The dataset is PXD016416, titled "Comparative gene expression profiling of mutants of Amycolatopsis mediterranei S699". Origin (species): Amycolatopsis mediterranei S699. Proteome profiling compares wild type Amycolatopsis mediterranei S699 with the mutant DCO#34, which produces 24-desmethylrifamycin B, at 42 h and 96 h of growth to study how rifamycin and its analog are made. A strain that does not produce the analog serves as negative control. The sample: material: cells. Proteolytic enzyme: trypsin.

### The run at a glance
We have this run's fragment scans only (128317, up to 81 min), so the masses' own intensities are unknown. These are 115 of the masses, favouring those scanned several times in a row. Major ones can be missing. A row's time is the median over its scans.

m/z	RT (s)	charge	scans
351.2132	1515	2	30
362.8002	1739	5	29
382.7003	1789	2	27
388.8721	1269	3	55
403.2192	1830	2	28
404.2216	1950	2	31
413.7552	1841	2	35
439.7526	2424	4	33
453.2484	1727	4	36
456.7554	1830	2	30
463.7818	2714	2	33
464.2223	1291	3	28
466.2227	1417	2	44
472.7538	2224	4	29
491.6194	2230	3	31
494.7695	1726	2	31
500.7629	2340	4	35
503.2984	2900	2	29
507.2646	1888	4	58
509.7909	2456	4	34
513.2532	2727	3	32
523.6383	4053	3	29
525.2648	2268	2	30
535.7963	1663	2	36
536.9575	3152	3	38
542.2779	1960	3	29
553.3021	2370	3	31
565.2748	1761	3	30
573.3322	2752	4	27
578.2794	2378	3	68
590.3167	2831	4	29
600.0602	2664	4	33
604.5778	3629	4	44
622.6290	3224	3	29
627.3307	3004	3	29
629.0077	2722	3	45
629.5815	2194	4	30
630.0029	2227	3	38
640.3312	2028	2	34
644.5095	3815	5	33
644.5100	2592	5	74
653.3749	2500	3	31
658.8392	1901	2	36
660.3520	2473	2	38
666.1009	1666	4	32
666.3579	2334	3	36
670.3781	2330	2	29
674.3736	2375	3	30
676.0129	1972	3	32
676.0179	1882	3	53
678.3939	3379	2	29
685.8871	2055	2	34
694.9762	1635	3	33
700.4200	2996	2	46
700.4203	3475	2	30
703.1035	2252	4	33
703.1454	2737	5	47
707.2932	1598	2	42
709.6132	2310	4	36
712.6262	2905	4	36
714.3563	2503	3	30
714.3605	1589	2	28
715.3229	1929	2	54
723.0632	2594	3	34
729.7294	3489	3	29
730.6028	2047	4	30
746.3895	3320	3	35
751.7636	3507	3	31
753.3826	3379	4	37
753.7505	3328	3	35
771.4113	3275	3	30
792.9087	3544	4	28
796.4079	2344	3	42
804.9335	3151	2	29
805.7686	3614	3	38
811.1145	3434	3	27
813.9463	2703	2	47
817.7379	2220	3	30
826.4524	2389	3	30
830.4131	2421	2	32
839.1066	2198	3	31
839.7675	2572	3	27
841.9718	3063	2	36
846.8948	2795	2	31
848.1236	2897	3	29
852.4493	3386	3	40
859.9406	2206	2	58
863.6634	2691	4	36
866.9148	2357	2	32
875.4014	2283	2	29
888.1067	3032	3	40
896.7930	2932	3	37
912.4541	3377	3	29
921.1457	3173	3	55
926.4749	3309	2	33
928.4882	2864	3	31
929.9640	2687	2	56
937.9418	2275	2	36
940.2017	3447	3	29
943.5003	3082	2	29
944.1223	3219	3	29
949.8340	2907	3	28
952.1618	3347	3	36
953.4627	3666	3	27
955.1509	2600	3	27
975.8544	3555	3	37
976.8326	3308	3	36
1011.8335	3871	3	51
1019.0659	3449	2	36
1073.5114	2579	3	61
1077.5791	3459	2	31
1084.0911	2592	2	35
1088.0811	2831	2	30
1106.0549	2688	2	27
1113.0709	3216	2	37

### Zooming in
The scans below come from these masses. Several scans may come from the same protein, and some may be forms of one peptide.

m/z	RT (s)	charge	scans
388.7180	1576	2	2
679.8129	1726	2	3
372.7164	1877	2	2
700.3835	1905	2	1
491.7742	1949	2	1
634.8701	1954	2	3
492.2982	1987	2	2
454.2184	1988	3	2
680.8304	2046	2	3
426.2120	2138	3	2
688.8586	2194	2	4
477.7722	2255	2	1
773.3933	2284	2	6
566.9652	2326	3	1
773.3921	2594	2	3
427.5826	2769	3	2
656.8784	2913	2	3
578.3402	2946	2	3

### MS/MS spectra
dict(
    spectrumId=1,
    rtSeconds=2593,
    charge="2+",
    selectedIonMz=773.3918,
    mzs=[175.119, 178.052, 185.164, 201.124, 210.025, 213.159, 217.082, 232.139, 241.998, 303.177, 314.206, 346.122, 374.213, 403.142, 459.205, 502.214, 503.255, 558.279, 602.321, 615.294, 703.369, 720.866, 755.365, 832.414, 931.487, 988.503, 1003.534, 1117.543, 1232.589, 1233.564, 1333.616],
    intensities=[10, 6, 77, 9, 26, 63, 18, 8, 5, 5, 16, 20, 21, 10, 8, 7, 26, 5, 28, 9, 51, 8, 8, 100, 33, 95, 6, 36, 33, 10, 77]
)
Call: LVTDEGVETVEAAGR, almost certain, 99%
Marked peaks:
175.119	y(1)
232.139	y(2)
303.177	y(3)
374.213	y(4)
503.255	y(5)
602.321	y(6)
703.369	y(7)
832.414	y(8)
931.487	y(9)
988.503	y(10)
1117.543	y(11)
1333.616	y(13)
213.159	b(2)
314.206	b(3)
558.279	b(5)
615.294	b(6)
185.164	a(2)
201.124	int(VT)
217.082	int(TD)
346.122	int(TDE)
403.142	int(TDEG)
459.205	int(ETVE)

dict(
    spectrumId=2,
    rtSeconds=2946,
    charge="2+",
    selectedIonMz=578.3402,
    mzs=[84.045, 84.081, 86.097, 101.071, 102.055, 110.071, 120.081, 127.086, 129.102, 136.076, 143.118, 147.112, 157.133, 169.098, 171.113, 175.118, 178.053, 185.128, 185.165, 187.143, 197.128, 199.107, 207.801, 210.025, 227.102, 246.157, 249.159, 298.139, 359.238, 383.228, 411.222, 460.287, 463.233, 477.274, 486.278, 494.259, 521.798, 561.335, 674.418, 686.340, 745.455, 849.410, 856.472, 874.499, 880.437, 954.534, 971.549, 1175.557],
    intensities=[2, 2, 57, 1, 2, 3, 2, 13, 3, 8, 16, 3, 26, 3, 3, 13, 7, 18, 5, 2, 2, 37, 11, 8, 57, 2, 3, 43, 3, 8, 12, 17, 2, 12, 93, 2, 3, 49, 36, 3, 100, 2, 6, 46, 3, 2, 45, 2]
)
Call: IAPEALTTLAR, almost certain, 99%
Marked peaks:
175.118	y(1)
246.157	y(2)
359.238	y(3)
460.287	y(4)
561.335	y(5)
674.418	y(6)
745.455	y(7)
874.499	y(8)
971.549	y(9)
486.278	y(9)²⁺
521.798	y(10)²⁺
185.128	b(2)
411.222	b(4)
477.274	y(9)-H2O²⁺
157.133	a(2)
383.228	a(4)
169.098	int(AP)
199.107	int(PE-CO)
227.102	int(PE)
298.139	int(APE)
84.045	immonium E-H2O
86.097	immonium L/I
102.055	immonium E

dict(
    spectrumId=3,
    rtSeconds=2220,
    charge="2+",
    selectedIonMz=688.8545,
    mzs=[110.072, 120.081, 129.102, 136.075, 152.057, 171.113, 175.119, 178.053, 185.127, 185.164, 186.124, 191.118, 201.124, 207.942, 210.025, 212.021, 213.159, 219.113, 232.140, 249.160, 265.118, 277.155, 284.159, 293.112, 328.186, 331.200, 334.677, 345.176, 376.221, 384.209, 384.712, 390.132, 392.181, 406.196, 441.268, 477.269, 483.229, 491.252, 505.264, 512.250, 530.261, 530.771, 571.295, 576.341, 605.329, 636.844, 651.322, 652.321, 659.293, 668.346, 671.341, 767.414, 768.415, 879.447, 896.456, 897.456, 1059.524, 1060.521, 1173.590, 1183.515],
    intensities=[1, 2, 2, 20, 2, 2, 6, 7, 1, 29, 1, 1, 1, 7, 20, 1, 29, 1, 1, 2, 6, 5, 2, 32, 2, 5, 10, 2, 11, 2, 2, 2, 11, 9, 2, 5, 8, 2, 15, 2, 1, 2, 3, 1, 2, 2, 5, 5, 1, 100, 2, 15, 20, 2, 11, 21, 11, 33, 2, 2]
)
Call: unidentified

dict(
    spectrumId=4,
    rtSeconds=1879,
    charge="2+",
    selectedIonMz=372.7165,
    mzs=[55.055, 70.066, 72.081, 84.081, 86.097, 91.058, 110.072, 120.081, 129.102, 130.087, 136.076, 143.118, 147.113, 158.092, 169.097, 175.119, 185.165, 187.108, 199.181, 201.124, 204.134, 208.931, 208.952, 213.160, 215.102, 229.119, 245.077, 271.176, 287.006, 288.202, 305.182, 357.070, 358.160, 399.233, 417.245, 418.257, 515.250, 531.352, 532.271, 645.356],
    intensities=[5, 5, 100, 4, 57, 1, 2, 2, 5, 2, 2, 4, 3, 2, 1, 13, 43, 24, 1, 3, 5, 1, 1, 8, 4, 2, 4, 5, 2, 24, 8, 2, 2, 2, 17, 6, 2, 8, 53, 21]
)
Call: VSAPVSGK, about even, 50%
Marked peaks:
147.113	y(1)
204.134	y(2)
645.356	y(7)
187.108	b(2)
129.102	y(1)-H2O
130.087	y(1)-NH3
169.097	b(2)-H2O
70.066	immonium P
72.081	immonium V
84.081	immonium K-NH3

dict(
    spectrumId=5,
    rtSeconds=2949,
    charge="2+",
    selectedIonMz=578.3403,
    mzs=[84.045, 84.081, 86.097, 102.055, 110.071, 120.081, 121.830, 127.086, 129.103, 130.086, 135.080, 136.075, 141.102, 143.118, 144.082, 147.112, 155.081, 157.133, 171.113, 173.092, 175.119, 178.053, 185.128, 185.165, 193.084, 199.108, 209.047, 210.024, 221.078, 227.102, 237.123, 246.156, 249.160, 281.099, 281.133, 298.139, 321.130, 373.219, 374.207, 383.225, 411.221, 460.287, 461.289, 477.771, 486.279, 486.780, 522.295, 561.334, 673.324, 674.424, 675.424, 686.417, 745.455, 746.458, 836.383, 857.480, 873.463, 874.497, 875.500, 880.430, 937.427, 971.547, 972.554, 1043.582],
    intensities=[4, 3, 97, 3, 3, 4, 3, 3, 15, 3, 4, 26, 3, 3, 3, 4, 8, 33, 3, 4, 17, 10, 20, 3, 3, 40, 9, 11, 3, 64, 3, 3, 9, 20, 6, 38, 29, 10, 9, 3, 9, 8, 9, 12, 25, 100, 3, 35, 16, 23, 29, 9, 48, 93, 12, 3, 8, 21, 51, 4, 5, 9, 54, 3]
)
The same precursor as scan 2 and at about the same time. The peaks in common include that scan's y(2), y(4), y(5), y(6), y(7), y(8), y(9) and y(9)²⁺.
Call: IAPEALTTLAR, almost certain, 99%
Marked peaks:
175.119	y(1)
246.156	y(2)
460.287	y(4)
561.334	y(5)
674.424	y(6)
745.455	y(7)
874.497	y(8)
971.547	y(9)
486.279	y(9)²⁺
185.128	b(2)
411.221	b(4)
157.133	a(2)
298.139	int(APE)
84.045	immonium E-H2O
86.097	immonium L/I
102.055	immonium E

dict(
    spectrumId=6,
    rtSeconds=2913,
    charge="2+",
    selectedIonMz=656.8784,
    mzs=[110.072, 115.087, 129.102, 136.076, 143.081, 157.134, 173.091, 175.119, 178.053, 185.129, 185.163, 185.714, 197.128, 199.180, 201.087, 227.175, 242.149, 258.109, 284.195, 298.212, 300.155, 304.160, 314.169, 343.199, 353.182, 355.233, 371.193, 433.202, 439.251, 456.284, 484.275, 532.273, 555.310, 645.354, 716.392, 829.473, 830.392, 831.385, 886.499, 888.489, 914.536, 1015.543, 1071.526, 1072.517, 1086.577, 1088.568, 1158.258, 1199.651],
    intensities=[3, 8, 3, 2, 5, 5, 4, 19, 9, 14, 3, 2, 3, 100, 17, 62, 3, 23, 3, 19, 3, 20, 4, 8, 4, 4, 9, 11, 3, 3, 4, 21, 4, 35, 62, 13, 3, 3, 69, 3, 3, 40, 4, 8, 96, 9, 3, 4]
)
Call: LLAEGLALVEER, almost certain, 99%
Marked peaks:
175.119	y(1)
304.160	y(2)
433.202	y(3)
532.273	y(4)
645.354	y(5)
716.392	y(6)
829.473	y(7)
886.499	y(8)
1015.543	y(9)
1086.577	y(10)
1199.651	y(11)
227.175	b(2)
298.212	b(3)
484.275	b(5)
199.180	a(2)
456.284	a(5)
157.134	int(LA-CO)
173.091	int(AE-CO)
185.129	int(LA)
201.087	int(AE)
242.149	int(GLA)
258.109	int(AEG)
284.195	int(ALV)
300.155	int(EGL)
314.169	int(LAE)
355.233	int(GLAL)
371.193	int(LAEG)

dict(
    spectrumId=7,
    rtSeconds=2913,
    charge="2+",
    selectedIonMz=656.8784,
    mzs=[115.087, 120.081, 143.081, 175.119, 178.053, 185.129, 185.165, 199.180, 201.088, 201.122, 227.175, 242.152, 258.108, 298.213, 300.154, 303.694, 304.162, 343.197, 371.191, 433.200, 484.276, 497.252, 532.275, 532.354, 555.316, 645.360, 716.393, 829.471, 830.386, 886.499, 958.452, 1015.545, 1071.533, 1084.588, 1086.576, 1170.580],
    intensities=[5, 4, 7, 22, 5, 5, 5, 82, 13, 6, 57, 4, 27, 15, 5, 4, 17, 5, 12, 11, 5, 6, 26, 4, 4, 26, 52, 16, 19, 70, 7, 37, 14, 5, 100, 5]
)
Same precursor as scan 6 and at about the same time. The peaks in common include that scan's y(3), y(4), y(5), y(6), y(7), y(8), y(9) and y(10).
Call: LLAEGLALVEER, almost certain, 99%
Marked peaks:
175.119	y(1)
304.162	y(2)
433.200	y(3)
532.275	y(4)
645.360	y(5)
716.393	y(6)
829.471	y(7)
886.499	y(8)
1015.545	y(9)
1086.576	y(10)
227.175	b(2)
298.213	b(3)
484.276	b(5)
199.180	a(2)
185.129	int(LA)
201.088	int(AE)
242.152	int(GLA)
258.108	int(AEG)
300.154	int(EGL)
371.191	int(LAEG)

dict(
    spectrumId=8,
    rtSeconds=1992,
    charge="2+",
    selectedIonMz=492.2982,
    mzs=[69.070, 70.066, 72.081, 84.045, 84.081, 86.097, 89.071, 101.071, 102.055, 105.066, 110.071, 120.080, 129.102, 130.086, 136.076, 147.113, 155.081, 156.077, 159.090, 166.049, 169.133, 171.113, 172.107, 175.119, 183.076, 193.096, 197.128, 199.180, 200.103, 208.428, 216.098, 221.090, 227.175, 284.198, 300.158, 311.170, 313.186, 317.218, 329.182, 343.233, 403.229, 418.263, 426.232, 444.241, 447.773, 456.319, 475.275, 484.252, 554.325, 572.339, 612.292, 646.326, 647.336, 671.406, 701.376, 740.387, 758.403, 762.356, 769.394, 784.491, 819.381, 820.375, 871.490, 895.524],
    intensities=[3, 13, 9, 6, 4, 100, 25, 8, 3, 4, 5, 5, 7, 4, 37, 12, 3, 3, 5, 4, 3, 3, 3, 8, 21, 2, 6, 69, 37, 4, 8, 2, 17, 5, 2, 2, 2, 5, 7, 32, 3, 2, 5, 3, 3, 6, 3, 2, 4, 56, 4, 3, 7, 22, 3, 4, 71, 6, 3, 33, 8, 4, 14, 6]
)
Call: AQLSQLPVK, almost certain, 99%
Marked peaks:
147.113	y(1)
343.233	y(3)
456.319	y(4)
671.406	y(6)
784.491	y(7)
200.103	b(2)
313.186	b(3)
129.102	y(1)-H2O
130.086	y(1)-NH3
895.524	y(8)-NH3
447.773	y(8)-H2O²⁺
183.076	b(2)-NH3
172.107	a(2)
311.170	int(QLS-H2O)
329.182	int(QLS)
426.232	int(SQLP)
70.066	immonium P
72.081	immonium V
84.045	immonium Q-NH3
84.081	immonium K-NH3
86.097	immonium L/I
101.071	immonium Q
Likely also present: IIGEPGTGLK, 2+, precursor 492.79. Ions: b(2) 227.175, b(3) 284.198, y(3) 317.218, y(4) 418.263, y(6) 572.339, y(8) 758.403, y(9) 871.490

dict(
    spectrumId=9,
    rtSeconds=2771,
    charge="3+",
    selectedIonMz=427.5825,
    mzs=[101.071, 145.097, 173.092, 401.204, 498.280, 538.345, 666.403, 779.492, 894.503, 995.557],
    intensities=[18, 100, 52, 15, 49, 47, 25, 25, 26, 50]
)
Call: TAITDIQHLLR, almost certain, 99%
Marked peaks:
538.345	y(4)
666.403	y(5)
779.492	y(6)
894.503	y(7)
995.557	y(8)
498.280	y(8)²⁺
173.092	b(2)
145.097	a(2)
401.204	int(AITD)
101.071	immonium Q

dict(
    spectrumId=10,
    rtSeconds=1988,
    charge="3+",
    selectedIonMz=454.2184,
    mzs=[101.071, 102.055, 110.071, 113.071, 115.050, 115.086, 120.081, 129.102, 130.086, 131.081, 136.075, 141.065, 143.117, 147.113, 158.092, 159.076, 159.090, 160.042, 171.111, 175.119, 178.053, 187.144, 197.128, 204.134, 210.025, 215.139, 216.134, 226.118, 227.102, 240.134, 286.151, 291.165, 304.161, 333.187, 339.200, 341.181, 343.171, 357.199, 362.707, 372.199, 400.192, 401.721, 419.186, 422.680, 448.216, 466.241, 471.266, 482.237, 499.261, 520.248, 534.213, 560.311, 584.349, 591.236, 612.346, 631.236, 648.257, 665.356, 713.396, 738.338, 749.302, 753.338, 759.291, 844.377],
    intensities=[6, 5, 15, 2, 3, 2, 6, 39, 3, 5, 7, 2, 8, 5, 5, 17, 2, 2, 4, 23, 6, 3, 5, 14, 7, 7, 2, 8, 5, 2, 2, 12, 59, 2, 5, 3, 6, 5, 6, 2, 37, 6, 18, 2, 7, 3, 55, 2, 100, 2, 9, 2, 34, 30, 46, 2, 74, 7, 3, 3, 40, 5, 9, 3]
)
Call: RGEGVLTGGDDER, almost certain, 99%
Marked peaks:
175.119	y(1)
304.161	y(2)
419.186	y(3)
534.213	y(4)
591.236	y(5)
648.257	y(6)
749.302	y(7)
343.171	b(3)
400.192	b(4)
499.261	b(5)
612.346	b(6)
713.396	b(7)
357.199	b(7)²⁺
158.092	y(1)-NH3
286.151	y(2)-H2O
631.236	y(6)-NH3
844.377	y(8)-H2O
482.237	b(5)-NH3
520.248	b(11)-H2O²⁺
372.199	a(4)
471.266	a(5)
584.349	a(6)
448.216	precursor-H2O³⁺
115.050	int(GG)
131.081	int(TG-CO)
141.065	int(TG-H2O)
159.076	int(TG)
187.144	int(LT-CO)
197.128	int(LT-H2O)
215.139	int(LT)
102.055	immonium E

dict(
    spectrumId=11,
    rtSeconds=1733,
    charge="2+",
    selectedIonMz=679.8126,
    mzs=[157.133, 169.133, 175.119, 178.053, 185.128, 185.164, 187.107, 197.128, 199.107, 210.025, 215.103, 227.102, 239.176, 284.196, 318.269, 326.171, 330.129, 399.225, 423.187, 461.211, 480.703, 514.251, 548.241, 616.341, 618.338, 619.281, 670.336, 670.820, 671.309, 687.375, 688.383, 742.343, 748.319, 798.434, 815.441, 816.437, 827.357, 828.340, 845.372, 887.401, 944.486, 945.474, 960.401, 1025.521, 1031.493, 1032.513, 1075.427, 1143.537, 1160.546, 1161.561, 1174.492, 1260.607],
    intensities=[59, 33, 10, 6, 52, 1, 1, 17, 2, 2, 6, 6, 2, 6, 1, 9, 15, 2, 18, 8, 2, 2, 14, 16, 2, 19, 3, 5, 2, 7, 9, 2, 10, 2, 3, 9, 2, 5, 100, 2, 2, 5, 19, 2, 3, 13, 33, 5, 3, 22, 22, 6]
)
Call: AIVDDPEASGNDR, almost certain, 99%
Marked peaks:
175.119	y(1)
461.211	y(4)
548.241	y(5)
619.281	y(6)
748.319	y(7)
845.372	y(8)
423.187	y(8)²⁺
960.401	y(9)
480.703	y(9)²⁺
1075.427	y(10)
1174.492	y(11)
185.128	b(2)
284.196	b(3)
399.225	b(4)
514.251	b(5)
827.357	y(8)-H2O
828.340	y(8)-NH3
157.133	a(2)
187.107	int(VD-CO)
199.107	int(PE-CO)
215.103	int(VD)
227.102	int(PE)
330.129	int(VDD)

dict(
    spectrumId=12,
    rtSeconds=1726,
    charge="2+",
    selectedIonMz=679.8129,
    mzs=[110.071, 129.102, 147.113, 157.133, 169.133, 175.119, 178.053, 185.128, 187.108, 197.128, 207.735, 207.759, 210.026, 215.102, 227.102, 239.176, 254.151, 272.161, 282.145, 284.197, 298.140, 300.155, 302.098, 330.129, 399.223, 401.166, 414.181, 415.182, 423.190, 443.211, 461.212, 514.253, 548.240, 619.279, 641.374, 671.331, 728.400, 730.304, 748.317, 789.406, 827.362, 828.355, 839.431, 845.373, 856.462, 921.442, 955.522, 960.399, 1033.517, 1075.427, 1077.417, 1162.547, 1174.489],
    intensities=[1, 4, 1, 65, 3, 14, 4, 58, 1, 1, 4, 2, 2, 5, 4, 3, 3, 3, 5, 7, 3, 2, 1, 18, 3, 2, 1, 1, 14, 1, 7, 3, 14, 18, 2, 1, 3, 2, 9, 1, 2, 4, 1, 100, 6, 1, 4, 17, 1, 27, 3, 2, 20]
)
The same precursor as scan 11 and at about the same time. The peaks in common include scan 11's y(5), y(6), y(7), y(8), y(8)²⁺, y(9), y(10) and y(11).
Call: AIVDDPEASGNDR, almost certain, 99%
Marked peaks:
175.119	y(1)
461.212	y(4)
548.240	y(5)
619.279	y(6)
748.317	y(7)
845.373	y(8)
423.190	y(8)²⁺
960.399	y(9)
1075.427	y(10)
1174.489	y(11)
185.128	b(2)
284.197	b(3)
399.223	b(4)
514.253	b(5)
730.304	y(7)-H2O
827.362	y(8)-H2O
414.181	y(8)-H2O²⁺
157.133	a(2)
187.108	int(VD-CO)
215.102	int(VD)
227.102	int(PE)
298.140	int(PEA)
330.129	int(VDD)
443.211	int(IVDD)

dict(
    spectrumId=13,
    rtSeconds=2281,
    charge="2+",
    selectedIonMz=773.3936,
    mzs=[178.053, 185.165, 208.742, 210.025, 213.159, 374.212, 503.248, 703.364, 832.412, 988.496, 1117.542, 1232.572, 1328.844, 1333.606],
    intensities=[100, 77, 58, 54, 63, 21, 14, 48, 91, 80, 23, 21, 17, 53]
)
Same precursor as scan 1, but 5 min earlier. Shared peaks include that scan's b(2), y(4), y(5), y(7), y(8), y(10), y(11) and y(13).
Call: LVTDEGVETVEAAGR, almost certain, 99%
Marked peaks:
374.212	y(4)
503.248	y(5)
703.364	y(7)
832.412	y(8)
988.496	y(10)
1117.542	y(11)
1232.572	y(12)
1333.606	y(13)
213.159	b(2)
185.165	a(2)

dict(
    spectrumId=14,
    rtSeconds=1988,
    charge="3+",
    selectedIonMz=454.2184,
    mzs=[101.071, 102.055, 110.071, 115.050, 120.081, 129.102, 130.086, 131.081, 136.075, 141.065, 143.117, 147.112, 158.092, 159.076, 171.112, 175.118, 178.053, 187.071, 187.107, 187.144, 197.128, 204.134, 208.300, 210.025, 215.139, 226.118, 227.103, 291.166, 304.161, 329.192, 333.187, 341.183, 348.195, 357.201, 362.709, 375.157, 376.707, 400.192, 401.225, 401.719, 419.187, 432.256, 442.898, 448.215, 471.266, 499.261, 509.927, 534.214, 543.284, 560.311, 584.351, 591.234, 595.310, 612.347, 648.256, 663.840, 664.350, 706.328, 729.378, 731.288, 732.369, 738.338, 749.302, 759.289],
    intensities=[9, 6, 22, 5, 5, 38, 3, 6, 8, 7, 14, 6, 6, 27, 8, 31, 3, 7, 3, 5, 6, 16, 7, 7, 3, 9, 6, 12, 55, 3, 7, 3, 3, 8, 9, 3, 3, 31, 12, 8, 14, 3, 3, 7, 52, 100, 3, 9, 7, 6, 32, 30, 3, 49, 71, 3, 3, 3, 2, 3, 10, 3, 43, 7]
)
The same precursor as scan 10 and at about the same time. The peaks in common include scan 10's b(7)²⁺, y(1), y(2), y(3), y(4), y(5), y(6) and y(7).
Call: RGEGVLTGGDDER, almost certain, 99%
Marked peaks:
175.118	y(1)
304.161	y(2)
419.187	y(3)
534.214	y(4)
591.234	y(5)
648.256	y(6)
749.302	y(7)
375.157	y(7)²⁺
400.192	b(4)
499.261	b(5)
612.347	b(6)
357.201	b(7)²⁺
158.092	y(1)-NH3
731.288	y(7)-H2O
348.195	b(7)-H2O²⁺
376.707	b(8)-H2O²⁺
471.266	a(5)
584.351	a(6)
448.215	precursor-H2O³⁺
115.050	int(GG)
131.081	int(TG-CO)
141.065	int(TG-H2O)
159.076	int(TG)
187.071	int(GE)
187.144	int(LT-CO)
197.128	int(LT-H2O)
215.139	int(LT)
102.055	immonium E

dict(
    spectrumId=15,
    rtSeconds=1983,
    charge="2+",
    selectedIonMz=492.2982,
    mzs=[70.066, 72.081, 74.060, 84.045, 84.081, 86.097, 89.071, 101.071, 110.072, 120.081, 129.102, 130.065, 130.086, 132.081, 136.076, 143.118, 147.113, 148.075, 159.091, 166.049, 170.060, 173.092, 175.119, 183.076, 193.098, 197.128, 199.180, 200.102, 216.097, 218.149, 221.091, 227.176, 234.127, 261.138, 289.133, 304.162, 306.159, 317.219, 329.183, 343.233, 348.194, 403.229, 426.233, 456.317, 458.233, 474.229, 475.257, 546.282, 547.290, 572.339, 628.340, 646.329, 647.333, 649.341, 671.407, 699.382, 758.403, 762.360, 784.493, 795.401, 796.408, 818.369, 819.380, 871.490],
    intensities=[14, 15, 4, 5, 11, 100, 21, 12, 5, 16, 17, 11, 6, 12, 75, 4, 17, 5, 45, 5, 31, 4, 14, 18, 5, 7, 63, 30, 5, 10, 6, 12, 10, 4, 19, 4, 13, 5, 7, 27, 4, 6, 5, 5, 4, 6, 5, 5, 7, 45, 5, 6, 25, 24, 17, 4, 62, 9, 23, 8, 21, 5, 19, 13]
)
Same precursor as scan 8 and at about the same time. Shared peaks include that scan's b(2), y(1), y(3), y(4), y(6) and y(7).
Call: AQLSQLPVK, almost certain, 99%
Marked peaks:
147.113	y(1)
343.233	y(3)
456.317	y(4)
671.407	y(6)
784.493	y(7)
200.102	b(2)
129.102	y(1)-H2O
130.086	y(1)-NH3
183.076	b(2)-NH3
329.183	int(QLS)
426.233	int(SQLP)
70.066	immonium P
72.081	immonium V
84.045	immonium Q-NH3
84.081	immonium K-NH3
86.097	immonium L/I
101.071	immonium Q
Likely also present: IIGEPGTGLK, 2+, precursor 492.79. Ions: b(2) 227.176, y(3) 317.219, y(6) 572.339, y(8) 758.403, y(9) 871.490

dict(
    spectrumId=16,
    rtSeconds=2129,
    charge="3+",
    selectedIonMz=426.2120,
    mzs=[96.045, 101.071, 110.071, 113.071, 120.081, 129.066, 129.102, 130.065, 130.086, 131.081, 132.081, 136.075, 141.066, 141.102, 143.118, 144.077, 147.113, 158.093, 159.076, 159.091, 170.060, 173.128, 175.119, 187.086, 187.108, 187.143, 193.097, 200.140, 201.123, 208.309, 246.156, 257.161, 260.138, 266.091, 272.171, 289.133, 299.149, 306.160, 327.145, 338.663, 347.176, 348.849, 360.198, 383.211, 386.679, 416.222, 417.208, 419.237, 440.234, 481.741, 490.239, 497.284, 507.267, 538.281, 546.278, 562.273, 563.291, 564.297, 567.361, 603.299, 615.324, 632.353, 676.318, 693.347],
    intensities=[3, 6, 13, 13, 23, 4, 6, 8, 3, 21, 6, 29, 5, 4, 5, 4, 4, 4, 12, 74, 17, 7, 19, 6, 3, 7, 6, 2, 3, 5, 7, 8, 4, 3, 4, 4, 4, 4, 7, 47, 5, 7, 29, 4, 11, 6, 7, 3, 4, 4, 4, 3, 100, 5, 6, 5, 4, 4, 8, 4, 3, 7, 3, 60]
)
Call: no reliable match

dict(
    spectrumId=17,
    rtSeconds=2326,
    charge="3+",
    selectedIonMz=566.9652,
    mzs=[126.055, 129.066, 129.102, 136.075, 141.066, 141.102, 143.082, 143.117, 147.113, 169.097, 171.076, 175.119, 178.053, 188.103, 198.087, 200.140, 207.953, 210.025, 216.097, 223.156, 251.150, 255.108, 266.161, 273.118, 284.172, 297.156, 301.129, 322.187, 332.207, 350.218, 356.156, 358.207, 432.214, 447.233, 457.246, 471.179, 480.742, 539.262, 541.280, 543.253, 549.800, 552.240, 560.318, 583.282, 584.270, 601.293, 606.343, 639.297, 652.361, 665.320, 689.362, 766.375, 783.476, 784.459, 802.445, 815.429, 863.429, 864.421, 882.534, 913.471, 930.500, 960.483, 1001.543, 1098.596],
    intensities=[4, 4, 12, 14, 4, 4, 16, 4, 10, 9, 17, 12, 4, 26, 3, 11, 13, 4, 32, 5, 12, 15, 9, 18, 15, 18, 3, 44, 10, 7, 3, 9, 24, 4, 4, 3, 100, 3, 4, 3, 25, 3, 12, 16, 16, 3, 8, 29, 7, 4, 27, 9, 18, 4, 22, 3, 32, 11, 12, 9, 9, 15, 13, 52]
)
Call: NTGTNLPAQIELYHK, almost certain, 99%
Marked peaks:
147.113	y(1)
284.172	y(2)
447.233	y(3)
560.318	y(4)
689.362	y(5)
802.445	y(6)
930.500	y(7)
1001.543	y(8)
1098.596	y(9)
549.800	y(9)²⁺
606.343	y(10)²⁺
216.097	b(2)
273.118	b(3)
601.293	b(6)
129.102	y(1)-H2O
266.161	y(2)-H2O
913.471	y(7)-NH3
457.246	y(7)-NH3²⁺
198.087	b(2)-H2O
255.108	b(3)-H2O
356.156	b(4)-H2O
471.179	b(5)-NH3
583.282	b(6)-H2O
584.270	b(6)-NH3
188.103	a(2)
141.102	int(PA-CO)
169.097	int(PA)
297.156	int(PAQ)
301.129	int(YH)
543.253	int(ELYH)
136.075	immonium Y

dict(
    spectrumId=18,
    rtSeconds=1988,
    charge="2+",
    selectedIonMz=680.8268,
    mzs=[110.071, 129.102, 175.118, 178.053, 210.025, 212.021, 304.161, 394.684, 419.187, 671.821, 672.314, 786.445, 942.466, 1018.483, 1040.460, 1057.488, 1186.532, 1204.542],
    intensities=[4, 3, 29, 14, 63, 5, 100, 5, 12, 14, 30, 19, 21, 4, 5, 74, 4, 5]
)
The same neutral mass as scan 10, at another charge and at about the same time. Recurring here: that scan's y(1), y(2) and y(3).
Call: RGEGVLTGGDDER, highly likely, 90%
Marked peaks:
175.118	y(1)
304.161	y(2)
419.187	y(3)
1018.483	y(10)
1204.542	y(12)
942.466	b(10)
1057.488	b(11)
1186.532	b(12)
1040.460	b(11)-NH3
671.821	precursor-H2O²⁺
672.314	precursor-NH3²⁺

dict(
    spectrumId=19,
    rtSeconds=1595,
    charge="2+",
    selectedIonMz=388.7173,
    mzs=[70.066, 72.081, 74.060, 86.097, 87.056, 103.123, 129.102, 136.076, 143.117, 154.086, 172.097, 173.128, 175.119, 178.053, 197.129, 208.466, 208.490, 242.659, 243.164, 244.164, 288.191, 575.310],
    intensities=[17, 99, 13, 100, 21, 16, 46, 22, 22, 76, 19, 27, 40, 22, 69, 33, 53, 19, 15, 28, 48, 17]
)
Call: none found

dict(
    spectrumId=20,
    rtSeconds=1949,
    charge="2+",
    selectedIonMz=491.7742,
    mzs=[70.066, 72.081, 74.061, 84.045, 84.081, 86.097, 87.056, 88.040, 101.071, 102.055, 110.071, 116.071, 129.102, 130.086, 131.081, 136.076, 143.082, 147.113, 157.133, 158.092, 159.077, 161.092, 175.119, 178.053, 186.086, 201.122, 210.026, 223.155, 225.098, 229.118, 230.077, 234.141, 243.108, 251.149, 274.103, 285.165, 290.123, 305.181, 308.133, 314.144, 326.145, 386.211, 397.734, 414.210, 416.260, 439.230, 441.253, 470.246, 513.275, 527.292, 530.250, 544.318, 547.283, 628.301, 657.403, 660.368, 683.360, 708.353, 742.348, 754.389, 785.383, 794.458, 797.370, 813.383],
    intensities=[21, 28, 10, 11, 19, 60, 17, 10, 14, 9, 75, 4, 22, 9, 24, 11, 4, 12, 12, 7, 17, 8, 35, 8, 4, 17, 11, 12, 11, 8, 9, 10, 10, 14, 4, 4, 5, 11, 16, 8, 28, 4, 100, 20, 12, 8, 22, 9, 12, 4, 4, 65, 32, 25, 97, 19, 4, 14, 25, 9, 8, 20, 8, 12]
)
Call: TSHLQQLR, almost certain, 99%
Marked peaks:
175.119	y(1)
416.260	y(3)
544.318	y(4)
657.403	y(5)
794.458	y(6)
397.734	y(6)²⁺
441.253	y(7)²⁺
326.145	b(3)
439.230	b(4)
158.092	y(1)-NH3
527.292	y(4)-NH3
308.133	b(3)-H2O
74.061	a(1)
161.092	a(2)
223.155	int(HL-CO)
225.098	int(SH)
251.149	int(HL)
84.045	immonium Q-NH3
86.097	immonium L/I
101.071	immonium Q
110.071	immonium H

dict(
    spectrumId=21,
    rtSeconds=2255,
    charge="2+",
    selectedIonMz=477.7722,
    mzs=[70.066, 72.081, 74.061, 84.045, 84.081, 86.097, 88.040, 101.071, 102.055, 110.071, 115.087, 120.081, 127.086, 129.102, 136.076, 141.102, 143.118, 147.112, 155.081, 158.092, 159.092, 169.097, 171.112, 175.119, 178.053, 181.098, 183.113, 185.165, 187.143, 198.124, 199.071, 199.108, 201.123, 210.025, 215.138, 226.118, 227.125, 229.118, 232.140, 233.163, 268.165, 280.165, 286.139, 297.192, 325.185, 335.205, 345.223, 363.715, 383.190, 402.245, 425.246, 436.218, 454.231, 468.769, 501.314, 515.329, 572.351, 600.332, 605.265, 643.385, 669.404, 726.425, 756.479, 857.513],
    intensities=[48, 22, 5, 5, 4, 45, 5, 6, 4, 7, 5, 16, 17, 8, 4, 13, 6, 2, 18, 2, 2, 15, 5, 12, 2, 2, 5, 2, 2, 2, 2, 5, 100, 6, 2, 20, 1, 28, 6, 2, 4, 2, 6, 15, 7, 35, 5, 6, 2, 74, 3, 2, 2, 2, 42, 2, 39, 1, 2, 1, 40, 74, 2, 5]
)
Call: DLGPAVGLGR, almost certain, 99%
Marked peaks:
175.119	y(1)
232.140	y(2)
345.223	y(3)
402.245	y(4)
501.314	y(5)
572.351	y(6)
669.404	y(7)
335.205	y(7)²⁺
726.425	y(8)
363.715	y(8)²⁺
229.118	b(2)
286.139	b(3)
383.190	b(4)
454.231	b(5)
158.092	y(1)-NH3
436.218	b(5)-H2O
88.040	a(1)
201.123	a(2)
468.769	precursor-H2O²⁺
127.086	int(GP-CO)
141.102	int(PA-CO)
143.118	int(LG-CO)
155.081	int(GP)
169.097	int(PA)
171.112	int(LG)
226.118	int(GPA)
268.165	int(LGP)
325.185	int(GPAV)
70.066	immonium P
72.081	immonium V
86.097	immonium L/I

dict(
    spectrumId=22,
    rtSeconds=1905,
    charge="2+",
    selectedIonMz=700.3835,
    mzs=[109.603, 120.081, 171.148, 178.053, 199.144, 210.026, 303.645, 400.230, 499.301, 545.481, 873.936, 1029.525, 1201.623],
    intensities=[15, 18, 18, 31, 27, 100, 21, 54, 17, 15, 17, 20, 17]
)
Call: VVATGSTDVAVPAGR, highly likely, 90%
Marked peaks:
400.230	y(4)
499.301	y(5)
1029.525	y(11)
1201.623	y(13)
199.144	b(2)
171.148	a(2)

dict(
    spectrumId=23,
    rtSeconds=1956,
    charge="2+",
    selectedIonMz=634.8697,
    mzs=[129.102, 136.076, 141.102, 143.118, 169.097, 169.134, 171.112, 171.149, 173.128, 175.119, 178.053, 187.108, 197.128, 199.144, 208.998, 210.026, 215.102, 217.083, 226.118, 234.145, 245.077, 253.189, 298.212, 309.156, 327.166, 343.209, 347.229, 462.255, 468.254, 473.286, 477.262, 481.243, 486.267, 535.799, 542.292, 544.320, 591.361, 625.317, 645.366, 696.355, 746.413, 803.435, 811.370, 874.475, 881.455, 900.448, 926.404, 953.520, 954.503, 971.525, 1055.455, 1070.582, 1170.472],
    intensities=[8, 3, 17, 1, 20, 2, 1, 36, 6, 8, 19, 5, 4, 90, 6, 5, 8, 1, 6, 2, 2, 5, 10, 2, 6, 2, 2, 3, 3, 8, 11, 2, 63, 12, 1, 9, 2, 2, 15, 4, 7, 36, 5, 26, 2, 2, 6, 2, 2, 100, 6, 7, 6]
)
Call: none found
A peptide near this m/z would explain some peaks: VDEDDAYDLSK, 2+, precursor 635.28. Ions: b(2) 215.102, y(2) 234.145, y(3) 347.229, y(4) 462.255, y(5) 625.317, y(6) 696.355, y(8) 926.404, y(9) 1055.455, y(10) 1170.472

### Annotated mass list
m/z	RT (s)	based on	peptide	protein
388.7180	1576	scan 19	unassigned	-
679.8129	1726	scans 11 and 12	AIVDDPEASGNDR	Fumarate hydratase class I (A0A9R0U7W5)
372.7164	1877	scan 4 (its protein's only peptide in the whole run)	VSAPVSGK (uncertain)	AB hydrolase-1 domain-containing protein (A0A9R0UAY2), if the peptide is right (rests on one peptide)
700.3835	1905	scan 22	VVATGSTDVAVPAGR	Beta-galactosidase (A0A9R0NW24)
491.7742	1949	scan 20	TSHLQQLR	Fumarate hydratase class I (A0A9R0U7W5)
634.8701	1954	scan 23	unassigned	-
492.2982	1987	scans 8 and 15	AQLSQLPVK	Fumarate hydratase class I (A0A9R0U7W5)
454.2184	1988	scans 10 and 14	RGEGVLTGGDDER	Fumarate hydratase class I (A0A9R0U7W5)
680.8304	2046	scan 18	RGEGVLTGGDDER	Fumarate hydratase class I (A0A9R0U7W5)
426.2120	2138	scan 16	unassigned	-
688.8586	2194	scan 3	unassigned	-
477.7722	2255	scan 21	DLGPAVGLGR	psuG
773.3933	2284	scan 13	LVTDEGVETVEAAGR	Fumarate hydratase class I (A0A9R0U7W5)
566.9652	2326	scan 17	NTGTNLPAQIELYHK	Fumarate hydratase class I (A0A9R0U7W5)
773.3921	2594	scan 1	LVTDEGVETVEAAGR	Fumarate hydratase class I (A0A9R0U7W5)
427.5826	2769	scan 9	TAITDIQHLLR	Fumarate hydratase class I (A0A9R0U7W5)
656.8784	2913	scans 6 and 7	LLAEGLALVEER	psuG
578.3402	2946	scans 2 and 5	IAPEALTTLAR	Fumarate hydratase class I (A0A9R0U7W5)

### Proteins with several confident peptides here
- Scans 1, 2, 5, 8, 9, 10, 11, 12, 13, 14, 15, 17, 18 and 20: 8 peptides of Fumarate hydratase class I (RAM_13045, A0A9R0U7W5). These scans cover residues 24-38, 43-85, 118-130, 160-174 and 376-384 of its 552 residues.
- Scans 6, 7 and 21: 2 peptides of Pseudouridine-5'-phosphate glycosidase (psuG, A0A9R0NUZ4). These scans cover residues 92-101 and 244-255 of its 301 residues.